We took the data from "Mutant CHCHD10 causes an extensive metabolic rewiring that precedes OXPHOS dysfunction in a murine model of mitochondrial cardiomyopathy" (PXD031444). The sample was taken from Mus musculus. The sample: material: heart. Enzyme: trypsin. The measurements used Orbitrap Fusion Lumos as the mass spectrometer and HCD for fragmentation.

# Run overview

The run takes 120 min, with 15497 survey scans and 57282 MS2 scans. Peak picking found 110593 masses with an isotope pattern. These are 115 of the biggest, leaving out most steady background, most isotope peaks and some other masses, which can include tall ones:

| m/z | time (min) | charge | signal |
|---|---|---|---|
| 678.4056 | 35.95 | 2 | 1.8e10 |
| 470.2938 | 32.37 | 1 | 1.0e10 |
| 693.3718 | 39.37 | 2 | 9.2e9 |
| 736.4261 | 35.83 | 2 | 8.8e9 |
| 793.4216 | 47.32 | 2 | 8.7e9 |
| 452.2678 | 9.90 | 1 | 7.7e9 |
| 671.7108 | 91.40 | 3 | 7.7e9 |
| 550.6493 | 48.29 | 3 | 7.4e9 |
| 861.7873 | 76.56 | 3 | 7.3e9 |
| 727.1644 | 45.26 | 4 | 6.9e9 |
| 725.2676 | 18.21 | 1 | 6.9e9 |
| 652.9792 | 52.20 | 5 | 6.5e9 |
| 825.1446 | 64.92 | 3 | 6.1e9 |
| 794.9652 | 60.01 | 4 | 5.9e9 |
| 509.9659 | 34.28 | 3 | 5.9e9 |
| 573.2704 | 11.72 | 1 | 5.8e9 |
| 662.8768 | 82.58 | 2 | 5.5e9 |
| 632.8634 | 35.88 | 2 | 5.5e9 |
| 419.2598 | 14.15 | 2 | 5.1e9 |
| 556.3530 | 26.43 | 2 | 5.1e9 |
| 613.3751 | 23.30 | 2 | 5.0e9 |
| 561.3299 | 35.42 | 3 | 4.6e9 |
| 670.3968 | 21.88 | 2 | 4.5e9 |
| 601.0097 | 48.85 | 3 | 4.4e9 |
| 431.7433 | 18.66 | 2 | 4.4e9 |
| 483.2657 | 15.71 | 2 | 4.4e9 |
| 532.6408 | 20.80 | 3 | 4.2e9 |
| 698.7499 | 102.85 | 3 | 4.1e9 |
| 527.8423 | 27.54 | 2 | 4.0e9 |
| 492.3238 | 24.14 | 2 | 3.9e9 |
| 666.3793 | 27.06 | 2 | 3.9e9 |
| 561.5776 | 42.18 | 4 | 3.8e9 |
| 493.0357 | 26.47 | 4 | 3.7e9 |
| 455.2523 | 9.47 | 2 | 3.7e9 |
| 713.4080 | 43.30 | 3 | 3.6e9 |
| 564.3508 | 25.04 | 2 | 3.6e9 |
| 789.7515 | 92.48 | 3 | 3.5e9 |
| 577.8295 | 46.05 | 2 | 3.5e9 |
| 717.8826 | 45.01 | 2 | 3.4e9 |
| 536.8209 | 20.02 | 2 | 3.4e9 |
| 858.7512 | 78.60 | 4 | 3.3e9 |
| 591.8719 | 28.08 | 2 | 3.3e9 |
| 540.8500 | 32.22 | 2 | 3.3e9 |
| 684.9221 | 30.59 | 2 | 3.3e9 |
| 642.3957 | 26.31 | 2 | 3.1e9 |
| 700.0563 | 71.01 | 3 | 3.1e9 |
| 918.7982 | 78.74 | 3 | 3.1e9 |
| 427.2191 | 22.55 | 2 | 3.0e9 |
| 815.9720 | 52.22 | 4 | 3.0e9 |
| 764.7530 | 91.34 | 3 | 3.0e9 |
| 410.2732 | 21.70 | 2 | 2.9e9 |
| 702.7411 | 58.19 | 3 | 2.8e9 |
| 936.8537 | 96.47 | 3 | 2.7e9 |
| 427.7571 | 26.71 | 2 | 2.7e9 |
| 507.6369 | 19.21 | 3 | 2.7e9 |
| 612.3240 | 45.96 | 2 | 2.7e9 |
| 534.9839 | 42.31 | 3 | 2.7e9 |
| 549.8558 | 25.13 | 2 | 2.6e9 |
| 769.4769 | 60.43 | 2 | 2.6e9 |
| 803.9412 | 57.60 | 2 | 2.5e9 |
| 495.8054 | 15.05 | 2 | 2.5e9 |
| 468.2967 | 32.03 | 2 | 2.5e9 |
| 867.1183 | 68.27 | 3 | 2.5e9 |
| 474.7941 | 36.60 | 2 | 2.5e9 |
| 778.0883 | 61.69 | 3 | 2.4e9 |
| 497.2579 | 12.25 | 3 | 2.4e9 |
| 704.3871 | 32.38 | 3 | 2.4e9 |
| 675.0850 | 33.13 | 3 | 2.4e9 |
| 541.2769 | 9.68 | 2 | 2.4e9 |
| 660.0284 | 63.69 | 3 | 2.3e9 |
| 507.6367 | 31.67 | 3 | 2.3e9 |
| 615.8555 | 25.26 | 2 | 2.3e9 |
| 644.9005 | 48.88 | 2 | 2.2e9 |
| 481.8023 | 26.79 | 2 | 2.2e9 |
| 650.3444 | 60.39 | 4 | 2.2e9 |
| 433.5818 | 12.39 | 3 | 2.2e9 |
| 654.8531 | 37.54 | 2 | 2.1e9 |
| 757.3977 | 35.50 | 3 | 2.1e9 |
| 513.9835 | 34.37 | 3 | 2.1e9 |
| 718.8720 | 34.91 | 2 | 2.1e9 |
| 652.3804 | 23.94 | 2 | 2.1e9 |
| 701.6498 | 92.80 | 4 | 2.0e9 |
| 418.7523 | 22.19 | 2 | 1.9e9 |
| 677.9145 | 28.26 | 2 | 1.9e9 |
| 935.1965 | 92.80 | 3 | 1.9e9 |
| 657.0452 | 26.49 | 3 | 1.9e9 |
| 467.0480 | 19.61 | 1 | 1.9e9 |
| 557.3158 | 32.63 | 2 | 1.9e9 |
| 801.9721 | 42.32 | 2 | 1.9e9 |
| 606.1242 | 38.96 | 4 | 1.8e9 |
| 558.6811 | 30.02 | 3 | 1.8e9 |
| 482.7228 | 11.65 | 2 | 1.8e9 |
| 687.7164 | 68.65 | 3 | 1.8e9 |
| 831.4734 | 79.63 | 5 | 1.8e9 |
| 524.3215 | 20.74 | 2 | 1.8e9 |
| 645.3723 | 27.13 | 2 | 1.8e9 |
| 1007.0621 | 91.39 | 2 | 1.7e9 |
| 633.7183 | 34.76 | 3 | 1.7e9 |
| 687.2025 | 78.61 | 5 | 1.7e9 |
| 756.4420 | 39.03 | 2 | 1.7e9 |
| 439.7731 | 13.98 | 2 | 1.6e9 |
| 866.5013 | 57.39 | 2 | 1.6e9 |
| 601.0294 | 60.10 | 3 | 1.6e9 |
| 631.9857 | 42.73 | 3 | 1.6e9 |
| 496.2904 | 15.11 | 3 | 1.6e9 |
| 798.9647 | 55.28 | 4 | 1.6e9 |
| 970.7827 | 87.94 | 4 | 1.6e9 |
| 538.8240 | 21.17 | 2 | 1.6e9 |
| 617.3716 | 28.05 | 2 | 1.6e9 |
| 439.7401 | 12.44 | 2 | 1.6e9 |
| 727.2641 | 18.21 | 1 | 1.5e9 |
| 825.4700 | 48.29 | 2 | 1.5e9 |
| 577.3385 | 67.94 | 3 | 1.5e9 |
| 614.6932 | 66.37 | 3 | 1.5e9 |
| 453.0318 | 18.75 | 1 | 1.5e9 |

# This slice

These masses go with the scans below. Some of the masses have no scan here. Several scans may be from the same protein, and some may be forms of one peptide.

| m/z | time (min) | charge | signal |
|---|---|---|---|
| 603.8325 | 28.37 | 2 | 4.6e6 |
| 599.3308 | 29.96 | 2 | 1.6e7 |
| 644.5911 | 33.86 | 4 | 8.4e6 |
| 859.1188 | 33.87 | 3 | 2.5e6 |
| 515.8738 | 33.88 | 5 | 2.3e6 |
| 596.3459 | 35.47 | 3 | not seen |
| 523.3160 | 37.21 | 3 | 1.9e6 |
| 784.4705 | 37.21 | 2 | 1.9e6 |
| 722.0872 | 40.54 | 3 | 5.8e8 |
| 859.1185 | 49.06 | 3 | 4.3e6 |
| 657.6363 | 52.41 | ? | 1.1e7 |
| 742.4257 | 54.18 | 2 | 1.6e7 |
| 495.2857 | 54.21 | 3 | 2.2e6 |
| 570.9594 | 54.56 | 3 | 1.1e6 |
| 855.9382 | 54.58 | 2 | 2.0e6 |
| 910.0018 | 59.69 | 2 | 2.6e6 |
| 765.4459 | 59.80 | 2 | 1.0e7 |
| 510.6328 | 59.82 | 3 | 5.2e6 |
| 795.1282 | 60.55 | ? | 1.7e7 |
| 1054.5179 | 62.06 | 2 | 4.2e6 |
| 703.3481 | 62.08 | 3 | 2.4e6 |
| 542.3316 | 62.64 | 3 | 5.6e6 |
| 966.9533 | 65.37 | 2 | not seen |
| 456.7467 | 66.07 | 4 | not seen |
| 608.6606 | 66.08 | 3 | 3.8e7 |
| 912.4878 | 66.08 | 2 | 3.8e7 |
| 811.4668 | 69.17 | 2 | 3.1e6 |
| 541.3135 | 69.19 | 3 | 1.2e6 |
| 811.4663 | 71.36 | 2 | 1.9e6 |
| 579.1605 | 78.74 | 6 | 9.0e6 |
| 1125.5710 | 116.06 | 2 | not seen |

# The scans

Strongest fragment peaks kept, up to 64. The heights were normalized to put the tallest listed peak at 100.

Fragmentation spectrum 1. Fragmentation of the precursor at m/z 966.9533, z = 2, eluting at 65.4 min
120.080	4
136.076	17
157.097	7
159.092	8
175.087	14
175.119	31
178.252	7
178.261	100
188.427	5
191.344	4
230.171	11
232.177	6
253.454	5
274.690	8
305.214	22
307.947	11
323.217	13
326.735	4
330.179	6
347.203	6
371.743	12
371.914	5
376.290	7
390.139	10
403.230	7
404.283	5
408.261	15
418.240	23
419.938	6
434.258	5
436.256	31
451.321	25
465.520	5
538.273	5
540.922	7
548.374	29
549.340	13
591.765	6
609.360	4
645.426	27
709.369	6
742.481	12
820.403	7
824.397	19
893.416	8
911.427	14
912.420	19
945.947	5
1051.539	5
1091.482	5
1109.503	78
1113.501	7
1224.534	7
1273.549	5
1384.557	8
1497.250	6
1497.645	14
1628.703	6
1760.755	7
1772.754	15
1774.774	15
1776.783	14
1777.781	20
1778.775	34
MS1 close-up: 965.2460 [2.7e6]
Marked peaks:
y9 1109.503
b1 436.256
y1 175.119
y4 418.240
cleaved tag 305.214
b4 824.397
a1 408.261
b5 911.427
y12 1497.645
b2 549.340
b5-H2O 893.416
Imm-W 159.092
y11 1384.557
y10 1224.534
b6 1113.501
y7 820.403
y3 347.203
y3-NH3 330.179
b3 709.369
Match: (+304.21)-MLC(+57.02)DSW(+15.99)C(+57.02)IEAATR (prob. 0.90)
From: Very long-chain specific acyl-CoA dehydrogenase, mitochondrial (Acadvl, P50544)

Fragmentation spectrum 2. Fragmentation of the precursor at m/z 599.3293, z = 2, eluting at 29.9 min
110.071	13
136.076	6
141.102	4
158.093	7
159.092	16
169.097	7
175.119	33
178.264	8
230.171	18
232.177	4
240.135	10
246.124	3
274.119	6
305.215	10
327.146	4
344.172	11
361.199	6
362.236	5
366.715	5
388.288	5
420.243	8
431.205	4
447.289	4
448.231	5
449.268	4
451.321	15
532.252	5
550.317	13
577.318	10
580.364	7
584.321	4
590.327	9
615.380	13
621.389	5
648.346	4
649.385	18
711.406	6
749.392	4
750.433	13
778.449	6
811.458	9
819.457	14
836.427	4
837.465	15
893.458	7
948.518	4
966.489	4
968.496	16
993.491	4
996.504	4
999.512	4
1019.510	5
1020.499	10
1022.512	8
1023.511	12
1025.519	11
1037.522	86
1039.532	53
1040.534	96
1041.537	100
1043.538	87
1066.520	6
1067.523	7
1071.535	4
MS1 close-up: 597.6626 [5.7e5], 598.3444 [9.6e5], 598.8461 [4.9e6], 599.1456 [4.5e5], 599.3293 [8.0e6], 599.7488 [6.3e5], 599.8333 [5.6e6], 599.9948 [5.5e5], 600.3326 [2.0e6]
Marked peaks:
y1 175.119
b4 649.385
Imm-W 159.092
b6 837.465
b6-H2O 819.457
b5 750.433
b3 550.317
y2-NH3 344.172
cleaved tag 305.215
precursor-H2O++ 590.327
y1-NH3 158.093
y2 361.199
b1 362.236
a4 621.389
y3 448.231
y4-NH3 532.252
y7 836.427
y6 749.392
y3-NH3 431.205
y5 648.346
b2 449.268
Match: (+304.21)-GSTVTSWR (prob. 0.99)
From: LIM domain only 7 (Lmo7, A0AAQ4VMV9)

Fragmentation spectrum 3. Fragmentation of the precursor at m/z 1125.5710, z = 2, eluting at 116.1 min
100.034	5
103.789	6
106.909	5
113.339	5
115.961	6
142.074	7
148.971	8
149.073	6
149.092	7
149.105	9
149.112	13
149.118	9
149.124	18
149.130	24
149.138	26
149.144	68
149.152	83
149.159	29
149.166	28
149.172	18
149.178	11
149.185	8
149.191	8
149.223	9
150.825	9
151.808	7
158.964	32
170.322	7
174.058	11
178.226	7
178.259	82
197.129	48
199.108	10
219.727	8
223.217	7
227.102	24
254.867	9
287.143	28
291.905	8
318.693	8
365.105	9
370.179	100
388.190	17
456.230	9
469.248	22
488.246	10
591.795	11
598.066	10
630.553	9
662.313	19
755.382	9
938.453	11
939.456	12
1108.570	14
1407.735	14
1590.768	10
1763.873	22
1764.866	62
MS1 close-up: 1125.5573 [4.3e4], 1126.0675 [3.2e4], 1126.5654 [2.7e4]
Marked peaks:
b3-H2O 370.179
b2 287.143
y16 1763.873
b4-H2O 469.248
y6 662.313
b3 388.190
y10 1108.570
y8 13C 939.456
y8 938.453
b1 174.058
y4 488.246
Match: (+42.01)-MLTVPEMGLQGLYISSSPER (prob. 0.90)
From: Heat shock 70 kDa protein 12B (Hspa12b, Q9CZJ2)

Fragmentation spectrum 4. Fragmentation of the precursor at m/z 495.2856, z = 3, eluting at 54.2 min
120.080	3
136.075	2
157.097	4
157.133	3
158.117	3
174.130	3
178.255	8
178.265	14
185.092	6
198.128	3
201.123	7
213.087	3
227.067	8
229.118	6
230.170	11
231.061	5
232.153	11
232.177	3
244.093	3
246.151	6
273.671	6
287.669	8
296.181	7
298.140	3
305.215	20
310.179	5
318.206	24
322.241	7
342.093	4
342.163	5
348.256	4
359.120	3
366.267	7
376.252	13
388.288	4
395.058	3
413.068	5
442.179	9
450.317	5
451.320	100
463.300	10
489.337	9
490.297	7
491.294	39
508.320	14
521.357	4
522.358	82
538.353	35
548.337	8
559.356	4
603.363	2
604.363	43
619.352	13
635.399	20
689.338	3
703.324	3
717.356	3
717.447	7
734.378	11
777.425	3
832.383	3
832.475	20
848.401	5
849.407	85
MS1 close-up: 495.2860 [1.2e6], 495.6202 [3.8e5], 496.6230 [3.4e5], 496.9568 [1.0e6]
Marked peaks:
y1 451.320
b4 849.407
y2 522.358
b1 491.294
cleaved tag 305.215
b2 619.352
b3 734.378
a1 463.300
DL-CO internal 201.123
DL internal 229.118
DD internal 231.061
b4-NH3 832.383
b3-NH3 717.356
QDD internal 359.120
QD internal 244.093
Match: (+304.21)-WQDDLAK(+304.21) (prob. 0.99)
From: LIM domain only 7 (Lmo7, A0AAQ4VMV9)

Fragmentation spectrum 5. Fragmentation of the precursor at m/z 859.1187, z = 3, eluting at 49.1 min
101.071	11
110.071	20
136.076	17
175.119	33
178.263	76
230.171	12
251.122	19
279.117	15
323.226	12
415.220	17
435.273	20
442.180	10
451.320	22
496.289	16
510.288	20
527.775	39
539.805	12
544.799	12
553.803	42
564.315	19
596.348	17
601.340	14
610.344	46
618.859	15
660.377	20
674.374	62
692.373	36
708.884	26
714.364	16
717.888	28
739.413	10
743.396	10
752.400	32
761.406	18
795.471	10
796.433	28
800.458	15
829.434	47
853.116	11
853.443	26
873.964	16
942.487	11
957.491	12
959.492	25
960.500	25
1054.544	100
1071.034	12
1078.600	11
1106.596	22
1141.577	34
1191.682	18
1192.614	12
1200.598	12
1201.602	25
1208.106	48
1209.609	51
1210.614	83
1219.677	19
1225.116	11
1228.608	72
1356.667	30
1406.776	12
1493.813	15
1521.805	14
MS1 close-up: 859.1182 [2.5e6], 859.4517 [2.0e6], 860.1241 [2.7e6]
Marked peaks:
y8 1054.544
y10 1228.608
b9++ 674.374
y6 829.434
b8++ 610.344
b7++ 553.803
y8++ 527.775
y5 692.373
y9 1141.577
y1 175.119
b11-H2O++ 752.400
y11 1356.667
b10++ 717.888
b10-H2O++ 708.884
precursor-NH3+++ 853.443
b7 1106.596
Imm-H 110.071
b6++ 510.288
y3 435.273
b8 1219.677
y4 564.315
a8 1191.682
b11++ 761.406
y6++ 415.220
b13++ 873.964
b4-NH3 800.458
a11 1493.813
b11 1521.805
b8-H2O++ 601.340
b18-NH3++ 1192.614
b16++ 1071.034
b7-H2O++ 544.799
y7 957.491
precursor-H2O+++ 853.116
b14++ 942.487
Imm-Q 101.071
a7 1078.600
Match: (+304.21)-IRENMASLQSSPQHQELFR (prob. 0.99)
From: Very long-chain specific acyl-CoA dehydrogenase, mitochondrial (Acadvl, P50544)

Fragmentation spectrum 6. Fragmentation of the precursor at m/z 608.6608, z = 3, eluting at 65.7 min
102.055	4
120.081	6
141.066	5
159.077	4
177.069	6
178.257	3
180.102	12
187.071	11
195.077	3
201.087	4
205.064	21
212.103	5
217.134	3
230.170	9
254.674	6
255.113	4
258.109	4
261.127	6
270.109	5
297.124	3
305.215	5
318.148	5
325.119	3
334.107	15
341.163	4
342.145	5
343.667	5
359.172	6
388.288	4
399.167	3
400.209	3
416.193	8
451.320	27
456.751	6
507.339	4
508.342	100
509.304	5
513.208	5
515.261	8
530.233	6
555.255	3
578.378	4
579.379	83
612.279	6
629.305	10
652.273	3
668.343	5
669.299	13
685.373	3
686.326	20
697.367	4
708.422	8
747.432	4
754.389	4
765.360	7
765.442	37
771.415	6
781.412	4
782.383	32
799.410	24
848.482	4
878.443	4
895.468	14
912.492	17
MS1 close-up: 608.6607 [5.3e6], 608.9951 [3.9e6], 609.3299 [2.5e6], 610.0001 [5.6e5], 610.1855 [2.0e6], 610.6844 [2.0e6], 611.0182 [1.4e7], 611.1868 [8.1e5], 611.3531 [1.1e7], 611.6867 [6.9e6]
Marked peaks:
y2 508.342
y3 579.379
y5 765.442
b8-NH3 782.383
y1 451.320
b8 799.410
M(+15.99)G internal 205.064
b7 686.326
b9 912.492
M(+15.99)GE internal 334.107
b9-NH3 895.468
b7-NH3 669.299
GE internal 187.071
b6 629.305
y4 708.422
b4 416.193
PFGNV internal 515.261
Imm-F 120.081
a8 771.415
b6-NH3 612.279
b5 530.233
LM(+15.99) internal 261.127
b3 359.172
M(+15.99)G-CO internal 177.069
y2++ 254.674
b2 212.103
cleaved tag 305.215
LM(+15.99)G internal 318.148
b3-NH3 342.145
b5-NH3 513.208
GEA internal 258.109
Imm-E 102.055
y6-CH4SO 848.482
GE-CO internal 159.077
y5-H2O 747.432
b3-H2O 341.163
EA internal 201.087
b2-NH3 195.077
b4-NH3 399.167
Match: NPFGNVGLLM(+15.99)GEAGK(+304.21) (prob. 0.99)
From: Very long-chain specific acyl-CoA dehydrogenase, mitochondrial (Acadvl, P50544)

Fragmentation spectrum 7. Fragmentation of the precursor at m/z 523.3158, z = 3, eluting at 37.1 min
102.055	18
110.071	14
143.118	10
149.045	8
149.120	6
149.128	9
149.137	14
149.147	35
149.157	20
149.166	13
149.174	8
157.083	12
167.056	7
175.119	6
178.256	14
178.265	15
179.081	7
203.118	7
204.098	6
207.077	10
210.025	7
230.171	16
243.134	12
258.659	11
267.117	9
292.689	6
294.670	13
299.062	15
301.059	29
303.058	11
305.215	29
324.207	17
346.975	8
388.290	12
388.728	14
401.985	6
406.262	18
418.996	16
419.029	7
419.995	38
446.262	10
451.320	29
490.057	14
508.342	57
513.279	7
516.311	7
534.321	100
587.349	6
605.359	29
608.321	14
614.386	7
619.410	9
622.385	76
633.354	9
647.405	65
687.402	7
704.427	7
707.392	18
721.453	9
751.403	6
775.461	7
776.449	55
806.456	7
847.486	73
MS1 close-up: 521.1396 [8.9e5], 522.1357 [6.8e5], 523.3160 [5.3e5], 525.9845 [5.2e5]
Marked peaks:
b2 534.321
y3 622.385
b5 847.486
b3 647.405
y2 508.342
b4 776.449
y1 451.320
cleaved tag 305.215
y3-NH3 605.359
Imm-E 102.055
b1 406.262
LE internal 243.134
y4 721.453
a3 619.410
y4-NH3 704.427
y5-NH3 775.461
b2-H2O 516.311
Match: (+304.21)-TQLEAVNGK(+304.21) (prob. 0.99)
From: Heat shock 70 kDa protein 12B (Hspa12b, Q9CZJ2)

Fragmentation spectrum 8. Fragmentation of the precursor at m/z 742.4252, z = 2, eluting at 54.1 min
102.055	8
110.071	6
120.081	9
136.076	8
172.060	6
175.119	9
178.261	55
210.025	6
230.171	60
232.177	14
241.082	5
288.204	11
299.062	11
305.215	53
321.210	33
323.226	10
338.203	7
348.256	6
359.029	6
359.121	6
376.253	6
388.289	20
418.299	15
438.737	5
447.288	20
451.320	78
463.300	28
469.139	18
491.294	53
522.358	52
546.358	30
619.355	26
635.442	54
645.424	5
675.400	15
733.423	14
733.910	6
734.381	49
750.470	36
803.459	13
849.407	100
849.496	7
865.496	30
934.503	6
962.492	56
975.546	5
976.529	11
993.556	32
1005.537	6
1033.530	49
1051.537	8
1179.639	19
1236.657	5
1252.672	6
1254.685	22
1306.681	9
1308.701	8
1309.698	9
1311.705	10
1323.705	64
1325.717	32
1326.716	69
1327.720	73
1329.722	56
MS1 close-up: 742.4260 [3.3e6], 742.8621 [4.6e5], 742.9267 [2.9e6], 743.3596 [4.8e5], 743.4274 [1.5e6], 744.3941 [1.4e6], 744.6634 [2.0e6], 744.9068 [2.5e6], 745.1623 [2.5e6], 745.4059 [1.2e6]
Same neutral mass as scan 4, at another charge and at about the same time. Recurring here: that scan's b1, b2, b3, b4, y1 and y2.
Marked peaks:
b4 849.407
y1 451.320
b5 962.492
y3 635.442
b1 491.294
cleaved tag 305.215
y2 522.358
b3 734.381
b6 1033.530
y4 750.470
y6 993.556
y5 865.496
a1 463.300
b2 619.355
precursor-H2O++ 733.423
y6-NH3 976.529
a6 1005.537
a5 934.503
QDD internal 359.121
precursor-NH3++ 733.910
y6-H2O 975.546
Match: (+304.21)-WQDDLAK(+304.21) (prob. 0.99)
From: LIM domain only 7 (Lmo7, A0AAQ4VMV9)

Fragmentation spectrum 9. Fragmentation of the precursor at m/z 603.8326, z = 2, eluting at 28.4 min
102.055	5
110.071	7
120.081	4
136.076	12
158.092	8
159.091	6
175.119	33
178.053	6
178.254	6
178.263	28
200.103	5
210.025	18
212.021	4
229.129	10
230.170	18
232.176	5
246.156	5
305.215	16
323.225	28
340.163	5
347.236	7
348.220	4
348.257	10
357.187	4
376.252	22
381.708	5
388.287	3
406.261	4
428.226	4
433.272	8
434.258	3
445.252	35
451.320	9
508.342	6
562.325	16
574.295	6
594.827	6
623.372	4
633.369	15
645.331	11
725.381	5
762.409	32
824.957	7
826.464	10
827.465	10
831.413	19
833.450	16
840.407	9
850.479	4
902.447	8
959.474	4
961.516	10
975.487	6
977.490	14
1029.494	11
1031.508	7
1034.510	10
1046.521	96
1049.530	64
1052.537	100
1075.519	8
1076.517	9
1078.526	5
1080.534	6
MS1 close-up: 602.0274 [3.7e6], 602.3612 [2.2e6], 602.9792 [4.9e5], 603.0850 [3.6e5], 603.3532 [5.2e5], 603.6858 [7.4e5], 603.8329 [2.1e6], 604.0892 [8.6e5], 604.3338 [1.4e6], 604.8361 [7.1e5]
Marked peaks:
y4 445.252
y1 175.119
b4 762.409
b1 376.252
y7 831.413
cleaved tag 305.215
b5 833.450
b3 633.369
y6 645.331
a1 348.257
y2-NH3 229.129
b6 961.516
y1-NH3 158.092
y5 574.295
precursor-H2O++ 594.827
Imm-W 159.091
y2 246.156
Imm-E 102.055
y4-NH3 428.226
y3-NH3 357.187
Match: (+304.21)-AWAEAQAR (prob. 0.99)
From: LIM domain only 7 (Lmo7, A0AAQ4VMV9)

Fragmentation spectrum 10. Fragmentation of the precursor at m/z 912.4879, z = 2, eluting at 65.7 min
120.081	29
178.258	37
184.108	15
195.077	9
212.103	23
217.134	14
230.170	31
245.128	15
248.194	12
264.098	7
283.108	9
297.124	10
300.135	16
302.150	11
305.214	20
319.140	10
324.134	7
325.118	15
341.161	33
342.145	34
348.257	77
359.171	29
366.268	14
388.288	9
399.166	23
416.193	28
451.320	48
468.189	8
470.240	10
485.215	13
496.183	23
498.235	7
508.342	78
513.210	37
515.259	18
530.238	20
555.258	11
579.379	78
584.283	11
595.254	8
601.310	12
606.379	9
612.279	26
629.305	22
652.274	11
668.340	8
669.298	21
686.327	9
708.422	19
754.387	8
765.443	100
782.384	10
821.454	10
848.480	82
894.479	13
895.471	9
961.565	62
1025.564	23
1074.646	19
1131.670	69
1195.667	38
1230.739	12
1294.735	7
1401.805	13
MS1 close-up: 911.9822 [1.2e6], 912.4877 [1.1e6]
Same neutral mass as scan 6, at another charge and at about the same time. The peaks in common include scan 6's b5, b6, b7, y1, y2, y3, y4 and y5.
Marked peaks:
y5 765.443
y6-CH4SO 848.480
y3 579.379
y2 508.342
y9-CH4SO 1131.670
y7-CH4SO 961.565
y1 451.320
y9 1195.667
b5-NH3 513.210
b3-NH3 342.145
b3-H2O 341.161
b3 359.171
Imm-F 120.081
b4 416.193
b6-NH3 612.279
b2 212.103
b4-NH3 399.166
y7 1025.564
b6 629.305
b7-NH3 669.298
cleaved tag 305.214
b5 530.238
y4 708.422
y8-CH4SO 1074.646
PFGNV internal 515.259
a2 184.108
PF internal 245.128
PF-CO internal 217.134
y12-CH4SO 1401.805
b9-H2O 894.479
y10-CH4SO 1230.739
a6 601.310
PFG internal 302.150
FGN internal 319.140
b8-NH3 782.384
b2-NH3 195.077
b7 686.327
b9-NH3 895.471
y10 1294.735
Match: NPFGNVGLLM(+15.99)GEAGK(+304.21) (prob. 0.99)
From: Very long-chain specific acyl-CoA dehydrogenase, mitochondrial (Acadvl, P50544)

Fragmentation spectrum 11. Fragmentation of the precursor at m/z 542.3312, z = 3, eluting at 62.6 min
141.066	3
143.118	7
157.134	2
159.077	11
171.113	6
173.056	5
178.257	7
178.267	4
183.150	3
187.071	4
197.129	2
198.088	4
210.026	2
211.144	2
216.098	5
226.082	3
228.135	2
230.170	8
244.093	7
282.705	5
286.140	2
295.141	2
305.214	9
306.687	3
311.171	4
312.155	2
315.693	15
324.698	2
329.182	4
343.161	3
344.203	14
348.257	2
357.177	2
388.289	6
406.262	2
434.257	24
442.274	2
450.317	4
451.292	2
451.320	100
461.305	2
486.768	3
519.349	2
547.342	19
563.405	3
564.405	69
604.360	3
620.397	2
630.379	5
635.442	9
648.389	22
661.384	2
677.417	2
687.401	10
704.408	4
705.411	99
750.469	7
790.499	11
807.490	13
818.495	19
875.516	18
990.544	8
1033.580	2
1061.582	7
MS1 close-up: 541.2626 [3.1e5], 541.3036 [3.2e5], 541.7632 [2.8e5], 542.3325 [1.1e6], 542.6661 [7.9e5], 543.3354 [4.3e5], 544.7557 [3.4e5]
Marked peaks:
y1 451.320
b4 705.411
y2 564.405
b1 434.257
b3 648.389
b2 547.342
b5 818.495
b6 875.516
y5 807.490
TG internal 159.077
a5 790.499
b4-H2O 687.401
cleaved tag 305.214
y3 635.442
b7 990.544
GN(+0.98)A internal 244.093
b8 1061.582
GL-CO internal 143.118
y4 750.469
GL internal 171.113
b3-H2O 630.379
y2++ 282.705
GN(+0.98) internal 173.056
N(+0.98)A internal 187.071
TGLG internal 329.182
GLGN(+0.98) internal 343.161
TG-H2O internal 141.066
a1 406.262
a2 519.349
LGN(+0.98) internal 286.140
GLG internal 228.135
a3 620.397
a4 677.417
LGN(+0.98)A internal 357.177
a8 1033.580
Match: (+304.21)-ELTGLGN(+0.98)ALK(+304.21) (prob. 0.99)
From: Very long-chain specific acyl-CoA dehydrogenase, mitochondrial (Acadvl, P50544)

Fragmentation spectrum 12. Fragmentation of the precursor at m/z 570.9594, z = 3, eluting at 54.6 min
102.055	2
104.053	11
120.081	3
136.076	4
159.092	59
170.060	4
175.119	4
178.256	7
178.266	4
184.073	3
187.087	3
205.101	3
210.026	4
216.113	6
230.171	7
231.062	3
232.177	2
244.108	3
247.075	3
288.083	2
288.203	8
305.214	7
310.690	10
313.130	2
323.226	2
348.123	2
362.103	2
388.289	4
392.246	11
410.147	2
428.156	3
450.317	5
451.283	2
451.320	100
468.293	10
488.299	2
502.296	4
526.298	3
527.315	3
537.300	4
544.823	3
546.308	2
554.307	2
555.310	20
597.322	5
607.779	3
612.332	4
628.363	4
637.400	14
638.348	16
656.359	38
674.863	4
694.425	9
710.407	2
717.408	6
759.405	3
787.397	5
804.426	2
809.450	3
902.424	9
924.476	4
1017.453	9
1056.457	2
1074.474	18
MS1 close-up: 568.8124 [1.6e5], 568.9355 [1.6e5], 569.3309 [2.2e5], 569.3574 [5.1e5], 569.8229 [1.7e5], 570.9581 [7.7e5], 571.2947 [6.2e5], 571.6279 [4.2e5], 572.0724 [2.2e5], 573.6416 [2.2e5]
Marked peaks:
y1 451.320
Imm-W 159.092
b3 656.359
b2 555.310
b7 1074.474
b3-H2O 638.348
y2 637.400
Imm-M 104.053
b1 392.246
y2-NH3++ 310.690
y3 694.425
b5 902.424
b6 1017.453
cleaved tag 305.214
GW-CO internal 216.113
b4 787.397
Imm-Y 136.076
b2-H2O 537.300
a3 628.363
y5 924.476
MD internal 247.075
y4 809.450
a4 759.405
a2 527.315
GW internal 244.108
DD internal 231.062
MDD internal 362.103
b7-H2O 1056.457
DDG internal 288.083
TMD internal 348.123
Match: (+304.21)-SYTMDDGWK(+304.21) (prob. 0.99)
From: LIM domain only 7 (Lmo7, A0AAQ4VMV9)

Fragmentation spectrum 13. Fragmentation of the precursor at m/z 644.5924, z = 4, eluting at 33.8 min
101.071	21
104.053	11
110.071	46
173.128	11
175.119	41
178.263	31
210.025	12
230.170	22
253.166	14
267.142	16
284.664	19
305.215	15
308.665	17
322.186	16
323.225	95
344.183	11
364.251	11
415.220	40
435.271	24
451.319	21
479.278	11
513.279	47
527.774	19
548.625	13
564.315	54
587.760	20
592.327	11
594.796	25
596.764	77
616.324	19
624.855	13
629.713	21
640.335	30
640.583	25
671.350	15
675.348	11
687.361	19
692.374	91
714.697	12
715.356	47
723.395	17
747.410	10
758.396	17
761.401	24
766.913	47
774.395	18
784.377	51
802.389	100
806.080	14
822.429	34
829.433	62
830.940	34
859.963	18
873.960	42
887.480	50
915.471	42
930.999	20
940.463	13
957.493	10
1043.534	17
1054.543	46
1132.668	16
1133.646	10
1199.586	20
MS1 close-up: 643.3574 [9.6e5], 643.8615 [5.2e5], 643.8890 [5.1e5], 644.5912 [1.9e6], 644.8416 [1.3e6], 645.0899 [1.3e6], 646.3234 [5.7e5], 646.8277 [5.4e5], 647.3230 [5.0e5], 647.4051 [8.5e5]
Same neutral mass as scan 5, at another charge, but 15 min earlier. Shared peaks include that scan's y3, y4, y5, y6, y6++, y7, y8 and y8++.
Marked peaks:
y5 692.374
y6 829.433
y4 564.315
Imm-H 110.071
y8 1054.543
b13++ 873.960
y1 175.119
y6++ 415.220
precursor-NH3++++ 640.335
precursor-NH3++++ 13C 640.583
y3 435.271
b11++ 761.401
Imm-Q 101.071
y8++ 527.774
y2 322.186
b15+++ 671.350
cleaved tag 305.215
y7-NH3 940.463
y5-NH3 675.348
Imm-M 104.053
y7 957.493
Match: (+304.21)-IRENMASLQSSPQHQELFR (prob. 0.90)
From: Very long-chain specific acyl-CoA dehydrogenase, mitochondrial (Acadvl, P50544)

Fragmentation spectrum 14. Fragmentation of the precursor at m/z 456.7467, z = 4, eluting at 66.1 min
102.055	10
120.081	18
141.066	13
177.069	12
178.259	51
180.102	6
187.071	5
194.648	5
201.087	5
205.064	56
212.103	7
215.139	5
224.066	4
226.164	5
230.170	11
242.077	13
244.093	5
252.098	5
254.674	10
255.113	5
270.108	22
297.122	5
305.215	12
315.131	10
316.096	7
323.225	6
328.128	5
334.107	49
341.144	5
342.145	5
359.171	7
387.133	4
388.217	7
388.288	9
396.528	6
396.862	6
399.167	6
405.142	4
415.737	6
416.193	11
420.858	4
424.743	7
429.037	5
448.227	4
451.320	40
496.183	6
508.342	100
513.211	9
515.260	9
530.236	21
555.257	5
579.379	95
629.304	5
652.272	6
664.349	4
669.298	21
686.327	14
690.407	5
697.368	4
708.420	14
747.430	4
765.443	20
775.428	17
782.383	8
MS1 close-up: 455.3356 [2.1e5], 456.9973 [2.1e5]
Same neutral mass as scan 6, at another charge and at about the same time. Shared peaks include that scan's b6, b7, y1, y2, y2++, y3, y4 and y5.
Marked peaks:
y2 508.342
y3 579.379
M(+15.99)G internal 205.064
M(+15.99)GE internal 334.107
y1 451.320
b5 530.236
b7-NH3 669.298
y5 765.443
Imm-F 120.081
b7 686.327
y4 708.420
M(+15.99)G-CO internal 177.069
cleaved tag 305.215
b4 416.193
y2++ 254.674
GEAG internal 315.131
Imm-E 102.055
PFGNV internal 515.260
b5-NH3 513.211
b8-NH3 782.383
b2 212.103
b3 359.171
M(+15.99)GE-H2O internal 316.096
b4-NH3 399.167
b3-NH3 342.145
EA internal 201.087
y1++ 226.164
GE internal 187.071
y4-H2O 690.407
b6 629.304
y5-H2O 747.430
y6-NH3++ 448.227
M(+15.99)GEA internal 405.142
Match: NPFGNVGLLM(+15.99)GEAGK(+304.21) (prob. 0.99)
From: Very long-chain specific acyl-CoA dehydrogenase, mitochondrial (Acadvl, P50544)

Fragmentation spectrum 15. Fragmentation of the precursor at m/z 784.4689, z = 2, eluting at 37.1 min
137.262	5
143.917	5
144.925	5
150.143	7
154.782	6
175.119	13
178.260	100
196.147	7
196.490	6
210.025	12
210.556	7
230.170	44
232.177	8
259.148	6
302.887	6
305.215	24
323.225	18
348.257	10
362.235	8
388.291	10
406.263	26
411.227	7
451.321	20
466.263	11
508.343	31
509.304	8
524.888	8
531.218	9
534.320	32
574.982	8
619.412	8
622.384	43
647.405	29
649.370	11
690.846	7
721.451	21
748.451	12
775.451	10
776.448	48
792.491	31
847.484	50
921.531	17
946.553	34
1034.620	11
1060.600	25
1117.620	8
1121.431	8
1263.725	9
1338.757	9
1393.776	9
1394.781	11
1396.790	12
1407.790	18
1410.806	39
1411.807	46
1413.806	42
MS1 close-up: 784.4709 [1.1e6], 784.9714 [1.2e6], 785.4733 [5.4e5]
Same neutral mass as scan 7, in a different charge state and at about the same time. The peaks in common include scan 7's b2, b3, b4, b5, y1, y2, y3 and y4.
Marked peaks:
b5 847.484
b4 776.448
y3 622.384
b6 946.553
b2 534.320
y2 508.343
y5 792.491
b3 647.405
b1 406.263
b7 1060.600
cleaved tag 305.215
y4 721.451
y1 451.321
y6 921.531
a4 748.451
y7 1034.620
a3 619.412
b8 1117.620
y7-NH3++ 509.304
Match: (+304.21)-TQLEAVNGK(+304.21) (prob. 0.99)
From: Heat shock 70 kDa protein 12B (Hspa12b, Q9CZJ2)

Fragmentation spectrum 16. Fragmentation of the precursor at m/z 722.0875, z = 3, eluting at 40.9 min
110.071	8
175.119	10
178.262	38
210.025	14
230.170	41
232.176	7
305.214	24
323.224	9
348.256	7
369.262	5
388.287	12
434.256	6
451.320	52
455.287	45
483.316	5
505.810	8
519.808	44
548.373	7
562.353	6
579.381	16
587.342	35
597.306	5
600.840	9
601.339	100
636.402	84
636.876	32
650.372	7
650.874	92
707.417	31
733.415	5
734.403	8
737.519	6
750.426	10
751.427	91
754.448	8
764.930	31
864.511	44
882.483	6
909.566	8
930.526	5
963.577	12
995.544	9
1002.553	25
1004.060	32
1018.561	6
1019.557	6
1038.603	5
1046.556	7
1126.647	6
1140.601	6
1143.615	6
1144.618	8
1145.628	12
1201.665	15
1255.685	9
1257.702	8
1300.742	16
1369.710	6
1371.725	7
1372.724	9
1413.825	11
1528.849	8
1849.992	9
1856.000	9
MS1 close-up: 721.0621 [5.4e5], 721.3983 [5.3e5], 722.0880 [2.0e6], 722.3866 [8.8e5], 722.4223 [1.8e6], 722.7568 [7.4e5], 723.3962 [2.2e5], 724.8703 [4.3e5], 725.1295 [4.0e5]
Marked peaks: none
Match: no confident match

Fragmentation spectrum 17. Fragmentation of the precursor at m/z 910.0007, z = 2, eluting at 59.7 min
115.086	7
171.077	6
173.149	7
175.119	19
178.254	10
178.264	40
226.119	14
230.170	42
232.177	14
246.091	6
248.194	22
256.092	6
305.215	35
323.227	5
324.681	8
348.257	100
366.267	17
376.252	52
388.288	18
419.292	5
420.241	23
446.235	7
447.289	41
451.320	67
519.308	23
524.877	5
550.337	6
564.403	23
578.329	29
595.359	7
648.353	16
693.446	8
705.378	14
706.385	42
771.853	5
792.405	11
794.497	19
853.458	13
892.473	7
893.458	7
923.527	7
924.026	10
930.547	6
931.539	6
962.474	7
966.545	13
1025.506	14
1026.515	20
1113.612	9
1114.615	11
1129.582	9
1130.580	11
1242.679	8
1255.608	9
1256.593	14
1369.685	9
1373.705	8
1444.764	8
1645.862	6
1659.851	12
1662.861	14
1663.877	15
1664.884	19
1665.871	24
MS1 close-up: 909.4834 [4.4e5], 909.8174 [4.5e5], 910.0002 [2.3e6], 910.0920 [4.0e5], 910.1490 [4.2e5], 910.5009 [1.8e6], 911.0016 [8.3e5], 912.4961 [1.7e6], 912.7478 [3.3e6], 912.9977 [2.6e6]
Marked peaks:
a1 348.257
y1 451.320
b1 376.252
b4 706.385
b2 447.289
cleaved tag 305.215
b3 578.329
y2 564.403
y4 794.497
b7 1025.506
b5 853.458
y6 966.545
y7 13C 1114.615
b9 1255.608
y7 1113.612
y3 693.446
b6-NH3 893.458
b6-H2O 892.473
a3 550.337
a2 419.292
Match: (+304.21)-AAMQFGDTEIK(+304.21) (prob. 0.99)
From: Heat shock 70 kDa protein 12B (Hspa12b, Q9CZJ2)

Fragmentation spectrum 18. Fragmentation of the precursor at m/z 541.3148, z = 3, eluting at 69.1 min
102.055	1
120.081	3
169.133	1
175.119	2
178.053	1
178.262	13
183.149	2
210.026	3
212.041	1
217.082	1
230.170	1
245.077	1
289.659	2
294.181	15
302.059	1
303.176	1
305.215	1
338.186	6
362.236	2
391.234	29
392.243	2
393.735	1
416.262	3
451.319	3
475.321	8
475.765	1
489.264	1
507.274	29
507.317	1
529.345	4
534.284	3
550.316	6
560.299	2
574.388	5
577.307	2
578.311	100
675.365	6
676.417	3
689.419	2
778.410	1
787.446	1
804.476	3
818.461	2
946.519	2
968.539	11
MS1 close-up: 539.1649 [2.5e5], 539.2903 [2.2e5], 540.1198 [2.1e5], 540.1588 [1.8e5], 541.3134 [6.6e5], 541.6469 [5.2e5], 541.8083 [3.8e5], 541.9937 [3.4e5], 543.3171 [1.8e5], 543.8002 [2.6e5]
Marked peaks:
b2 475.321
b3 574.388
y4 529.345
y5 676.417
y3 416.262
Imm-F 120.081
y6 804.476
b4 689.419
b5 818.461
b1 362.236
y1 175.119
b6 946.519
cleaved tag 305.215
Imm-E 102.055
y2 303.176
y6-NH3 787.446
Match: (+304.21)-GIVN(+0.98)EQFLLQR (prob. 0.90)
From: Very long-chain specific acyl-CoA dehydrogenase, mitochondrial (Acadvl, P50544)

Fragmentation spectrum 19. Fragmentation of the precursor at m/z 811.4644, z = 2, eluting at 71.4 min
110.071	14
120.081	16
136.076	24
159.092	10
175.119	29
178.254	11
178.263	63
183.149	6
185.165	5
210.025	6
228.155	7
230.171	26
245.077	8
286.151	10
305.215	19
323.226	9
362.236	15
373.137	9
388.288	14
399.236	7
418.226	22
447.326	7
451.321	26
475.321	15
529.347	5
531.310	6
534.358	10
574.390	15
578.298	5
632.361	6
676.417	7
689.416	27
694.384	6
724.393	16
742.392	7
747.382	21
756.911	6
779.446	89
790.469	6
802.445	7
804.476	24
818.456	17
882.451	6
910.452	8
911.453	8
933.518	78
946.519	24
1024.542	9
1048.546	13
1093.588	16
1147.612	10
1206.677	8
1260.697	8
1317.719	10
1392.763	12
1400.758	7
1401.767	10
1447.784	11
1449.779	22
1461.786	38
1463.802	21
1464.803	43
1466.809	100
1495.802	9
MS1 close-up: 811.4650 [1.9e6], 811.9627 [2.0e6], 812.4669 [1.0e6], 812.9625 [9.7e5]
Same neutral mass as scan 18, at another charge, but 2 min later. The peaks in common include scan 18's b3, b4, b5, b6, y1, y4, y5 and y6.
Marked peaks:
y7 933.518
y1 175.119
b4 689.416
b6 946.519
y6 804.476
cleaved tag 305.215
b5 818.456
b7 1093.588
Imm-F 120.081
b2 475.321
b3 574.390
b1 362.236
y8 1048.546
y9 1147.612
y2-NH3 286.151
N(+0.98)EQ internal 373.137
y10 1260.697
b8 1206.677
y5 676.417
a2 447.326
y3-NH3 399.236
a5 790.469
y4 529.347
Match: (+304.21)-GIVN(+0.98)EQFLLQR (prob. 0.99)
From: Very long-chain specific acyl-CoA dehydrogenase, mitochondrial (Acadvl, P50544)

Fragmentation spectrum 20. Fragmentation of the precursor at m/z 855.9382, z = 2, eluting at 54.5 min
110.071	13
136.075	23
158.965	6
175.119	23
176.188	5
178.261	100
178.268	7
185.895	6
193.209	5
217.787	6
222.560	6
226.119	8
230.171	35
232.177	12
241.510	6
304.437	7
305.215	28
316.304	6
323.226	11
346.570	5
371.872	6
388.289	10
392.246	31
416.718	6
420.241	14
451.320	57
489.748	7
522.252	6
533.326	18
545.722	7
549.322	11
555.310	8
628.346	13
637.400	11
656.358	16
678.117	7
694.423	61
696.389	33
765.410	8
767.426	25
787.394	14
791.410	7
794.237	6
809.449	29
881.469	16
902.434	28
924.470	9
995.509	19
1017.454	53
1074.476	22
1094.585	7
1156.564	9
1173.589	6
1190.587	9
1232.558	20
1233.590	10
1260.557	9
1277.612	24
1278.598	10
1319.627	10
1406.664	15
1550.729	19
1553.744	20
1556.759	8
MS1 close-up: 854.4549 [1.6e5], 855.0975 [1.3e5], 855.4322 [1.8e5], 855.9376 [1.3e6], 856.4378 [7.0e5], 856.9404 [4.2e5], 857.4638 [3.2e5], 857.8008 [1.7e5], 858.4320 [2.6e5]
The same neutral mass as scan 12, in a different charge state and at about the same time. The peaks in common include scan 12's b5, b6, b7, y1, y2, y3, y4 and y5.
Marked peaks:
y3 694.423
y1 451.320
b6 1017.454
b1 392.246
y4 809.449
cleaved tag 305.215
b5 902.434
Imm-Y 136.075
b7 1074.476
a8 1232.558
b3 656.358
b4 787.394
y2 637.400
y8 1319.627
b8 1260.557
y7 1156.564
y5 924.470
b2 555.310
Match: (+304.21)-SYTMDDGWK(+304.21) (prob. 0.99)
From: LIM domain only 7 (Lmo7, A0AAQ4VMV9)

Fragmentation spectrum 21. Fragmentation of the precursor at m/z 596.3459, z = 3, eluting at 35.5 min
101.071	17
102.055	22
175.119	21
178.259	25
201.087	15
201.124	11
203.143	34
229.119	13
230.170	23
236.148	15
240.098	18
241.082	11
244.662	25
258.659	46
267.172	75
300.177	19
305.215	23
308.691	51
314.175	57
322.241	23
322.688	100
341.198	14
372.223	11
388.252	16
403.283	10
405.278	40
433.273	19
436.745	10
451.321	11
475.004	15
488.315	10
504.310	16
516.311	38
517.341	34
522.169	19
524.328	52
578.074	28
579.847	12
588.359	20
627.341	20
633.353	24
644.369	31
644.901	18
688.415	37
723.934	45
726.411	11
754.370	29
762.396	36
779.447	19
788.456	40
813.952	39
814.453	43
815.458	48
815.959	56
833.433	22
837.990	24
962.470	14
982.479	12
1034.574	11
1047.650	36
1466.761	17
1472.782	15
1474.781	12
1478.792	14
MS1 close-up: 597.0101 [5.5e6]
Marked peaks:
y6++ 517.341
b4 754.370
cleaved tag 305.215
Imm-E 102.055
y1 175.119
b6 982.479
y4++ 403.283
Match: (+304.21)-YNGDVEVVK(+304.21)R (prob. 0.75) / something unlisted (prob. 0.25)
From: LIM domain only 7 (Lmo7, A0AAQ4VMV9), if the peptide is right

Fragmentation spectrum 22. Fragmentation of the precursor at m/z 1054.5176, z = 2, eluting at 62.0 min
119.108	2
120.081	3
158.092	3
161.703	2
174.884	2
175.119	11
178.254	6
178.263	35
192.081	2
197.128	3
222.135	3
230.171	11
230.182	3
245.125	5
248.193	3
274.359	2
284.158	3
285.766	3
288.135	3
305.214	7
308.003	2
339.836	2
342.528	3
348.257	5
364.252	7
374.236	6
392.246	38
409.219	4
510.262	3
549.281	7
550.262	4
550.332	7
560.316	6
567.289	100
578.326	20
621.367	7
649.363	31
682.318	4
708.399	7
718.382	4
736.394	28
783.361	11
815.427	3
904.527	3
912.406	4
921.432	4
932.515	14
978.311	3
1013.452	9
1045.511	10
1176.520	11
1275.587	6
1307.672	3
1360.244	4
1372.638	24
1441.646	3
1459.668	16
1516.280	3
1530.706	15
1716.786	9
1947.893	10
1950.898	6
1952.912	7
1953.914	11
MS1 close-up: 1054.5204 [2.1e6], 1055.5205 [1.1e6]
Marked peaks:
y5 567.289
b1 392.246
b3 649.363
b4 736.394
y12 1372.638
b2 578.326
y13 1459.668
y14 1530.706
b6 932.515
y7 783.361
y1 175.119
y10 1176.520
precursor-H2O++ 1045.511
y15 1716.786
y9 1013.452
cleaved tag 305.214
a3 621.367
a1 364.252
y5-H2O 549.281
a4 708.399
a2 550.332
y11 1275.587
b2-H2O 560.316
y2-NH3 245.125
b4-H2O 718.382
y6 682.318
y8 912.406
y3 409.219
y5-NH3 550.262
PV internal 197.128
a6 904.527
y13-H2O 1441.646
Imm-F 120.081
y4 510.262
y1-NH3 158.092
SPV internal 284.158
Match: (+304.21)-SWASPVYTETDGTFSR (prob. 0.99)
From: LIM domain only 7 (Lmo7, A0AAQ4VMV9)

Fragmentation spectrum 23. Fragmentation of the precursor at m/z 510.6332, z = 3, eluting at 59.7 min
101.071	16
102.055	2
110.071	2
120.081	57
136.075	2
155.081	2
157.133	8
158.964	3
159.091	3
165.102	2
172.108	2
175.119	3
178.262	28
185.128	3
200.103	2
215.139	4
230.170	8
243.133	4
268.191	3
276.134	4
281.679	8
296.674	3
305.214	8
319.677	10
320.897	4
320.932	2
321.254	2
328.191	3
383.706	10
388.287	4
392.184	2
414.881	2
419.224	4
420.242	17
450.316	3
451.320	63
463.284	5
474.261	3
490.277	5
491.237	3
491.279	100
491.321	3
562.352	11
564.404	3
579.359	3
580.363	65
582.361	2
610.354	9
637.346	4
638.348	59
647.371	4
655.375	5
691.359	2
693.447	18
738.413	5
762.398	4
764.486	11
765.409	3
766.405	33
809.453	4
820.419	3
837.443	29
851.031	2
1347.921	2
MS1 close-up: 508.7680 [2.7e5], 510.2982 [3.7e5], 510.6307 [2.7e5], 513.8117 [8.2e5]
Marked peaks:
b2 491.279
y2 580.363
y1 451.320
b3 638.348
Imm-F 120.081
b4 766.405
b5 837.443
y3 693.447
b1 420.242
Imm-Q 101.071
y2-H2O 562.352
y4 764.486
a3 610.354
cleaved tag 305.214
y2-H2O++ 281.679
AL-CO internal 157.133
a4 738.413
a2 463.284
FQ internal 276.134
a5 809.453
LE-CO internal 215.139
LE internal 243.133
AL internal 185.128
b5-NH3 820.419
QA-CO internal 172.108
Imm-E 102.055
QA internal 200.103
Match: (+304.21)-DAFQALEK(+304.21) (prob. 0.99)
From: Twinfilin-1 (Twf1, Q91YR1)

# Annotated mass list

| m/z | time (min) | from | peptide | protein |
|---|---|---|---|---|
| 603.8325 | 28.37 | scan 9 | (+304.21)-AWAEAQAR | Lmo7 |
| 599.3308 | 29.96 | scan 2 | (+304.21)-GSTVTSWR | Lmo7 |
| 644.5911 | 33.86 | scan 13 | (+304.21)-IRENMASLQSSPQHQELFR | Acadvl |
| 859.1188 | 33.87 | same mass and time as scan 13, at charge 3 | (+304.21)-IRENMASLQSSPQHQELFR | Acadvl |
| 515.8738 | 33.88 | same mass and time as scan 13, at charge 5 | (+304.21)-IRENMASLQSSPQHQELFR | Acadvl |
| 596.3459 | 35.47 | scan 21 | (+304.21)-YNGDVEVVK(+304.21)R (uncertain) | Lmo7, if the peptide is right |
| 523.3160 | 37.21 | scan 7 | (+304.21)-TQLEAVNGK(+304.21) | Hspa12b |
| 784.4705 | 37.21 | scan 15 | (+304.21)-TQLEAVNGK(+304.21) | Hspa12b |
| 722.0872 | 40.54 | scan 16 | unlabelled | - |
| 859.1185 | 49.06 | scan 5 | (+304.21)-IRENMASLQSSPQHQELFR | Acadvl |
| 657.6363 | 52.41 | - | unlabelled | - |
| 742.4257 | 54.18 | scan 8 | (+304.21)-WQDDLAK(+304.21) | Lmo7 |
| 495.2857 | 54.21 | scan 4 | (+304.21)-WQDDLAK(+304.21) | Lmo7 |
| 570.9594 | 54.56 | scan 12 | (+304.21)-SYTMDDGWK(+304.21) | Lmo7 |
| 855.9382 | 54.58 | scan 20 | (+304.21)-SYTMDDGWK(+304.21) | Lmo7 |
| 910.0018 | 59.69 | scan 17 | (+304.21)-AAMQFGDTEIK(+304.21) | Hspa12b |
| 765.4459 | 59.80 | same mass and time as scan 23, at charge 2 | (+304.21)-DAFQALEK(+304.21) | Twf1 |
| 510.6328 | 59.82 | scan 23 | (+304.21)-DAFQALEK(+304.21) | Twf1 |
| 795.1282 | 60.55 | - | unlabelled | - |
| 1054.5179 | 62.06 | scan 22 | (+304.21)-SWASPVYTETDGTFSR | Lmo7 |
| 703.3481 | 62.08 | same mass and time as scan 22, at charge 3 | (+304.21)-SWASPVYTETDGTFSR | Lmo7 |
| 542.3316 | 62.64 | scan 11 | (+304.21)-ELTGLGN(+0.98)ALK(+304.21) | Acadvl |
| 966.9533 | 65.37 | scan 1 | (+304.21)-MLC(+57.02)DSW(+15.99)C(+57.02)IEAATR | Acadvl |
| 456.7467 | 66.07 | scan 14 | NPFGNVGLLM(+15.99)GEAGK(+304.21) | Acadvl |
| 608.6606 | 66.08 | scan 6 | NPFGNVGLLM(+15.99)GEAGK(+304.21) | Acadvl |
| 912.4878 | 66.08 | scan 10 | NPFGNVGLLM(+15.99)GEAGK(+304.21) | Acadvl |
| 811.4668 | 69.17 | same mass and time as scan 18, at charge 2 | (+304.21)-GIVN(+0.98)EQFLLQR | Acadvl |
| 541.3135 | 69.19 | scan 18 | (+304.21)-GIVN(+0.98)EQFLLQR | Acadvl |
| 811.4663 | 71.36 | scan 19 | (+304.21)-GIVN(+0.98)EQFLLQR | Acadvl |
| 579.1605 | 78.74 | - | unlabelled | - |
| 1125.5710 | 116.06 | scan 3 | (+42.01)-MLTVPEMGLQGLYISSSPER | Hspa12b |

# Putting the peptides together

- Scans 1, 5, 6, 10, 11, 13, 14, 18 and 19: 5 peptides of Very long-chain specific acyl-CoA dehydrogenase, mitochondrial (Acadvl, P50544). These scans cover residues 484-508, 558-568 and 602-633 of its 656 residues.
- Scans 2, 4, 8, 9, 12, 20 and 22: 5 peptides of LIM domain only 7 (Lmo7, A0AAQ4VMV9). These scans cover residues 290-305, 352-358, 406-413, 591-599 and 1028-1035 of its 1347 residues. Scan 21 may belong here too.
- Scans 3, 7, 15 and 17: 3 peptides of Heat shock 70 kDa protein 12B (Hspa12b, Q9CZJ2). These scans cover residues 1-20, 157-165 and 654-664 of its 685 residues.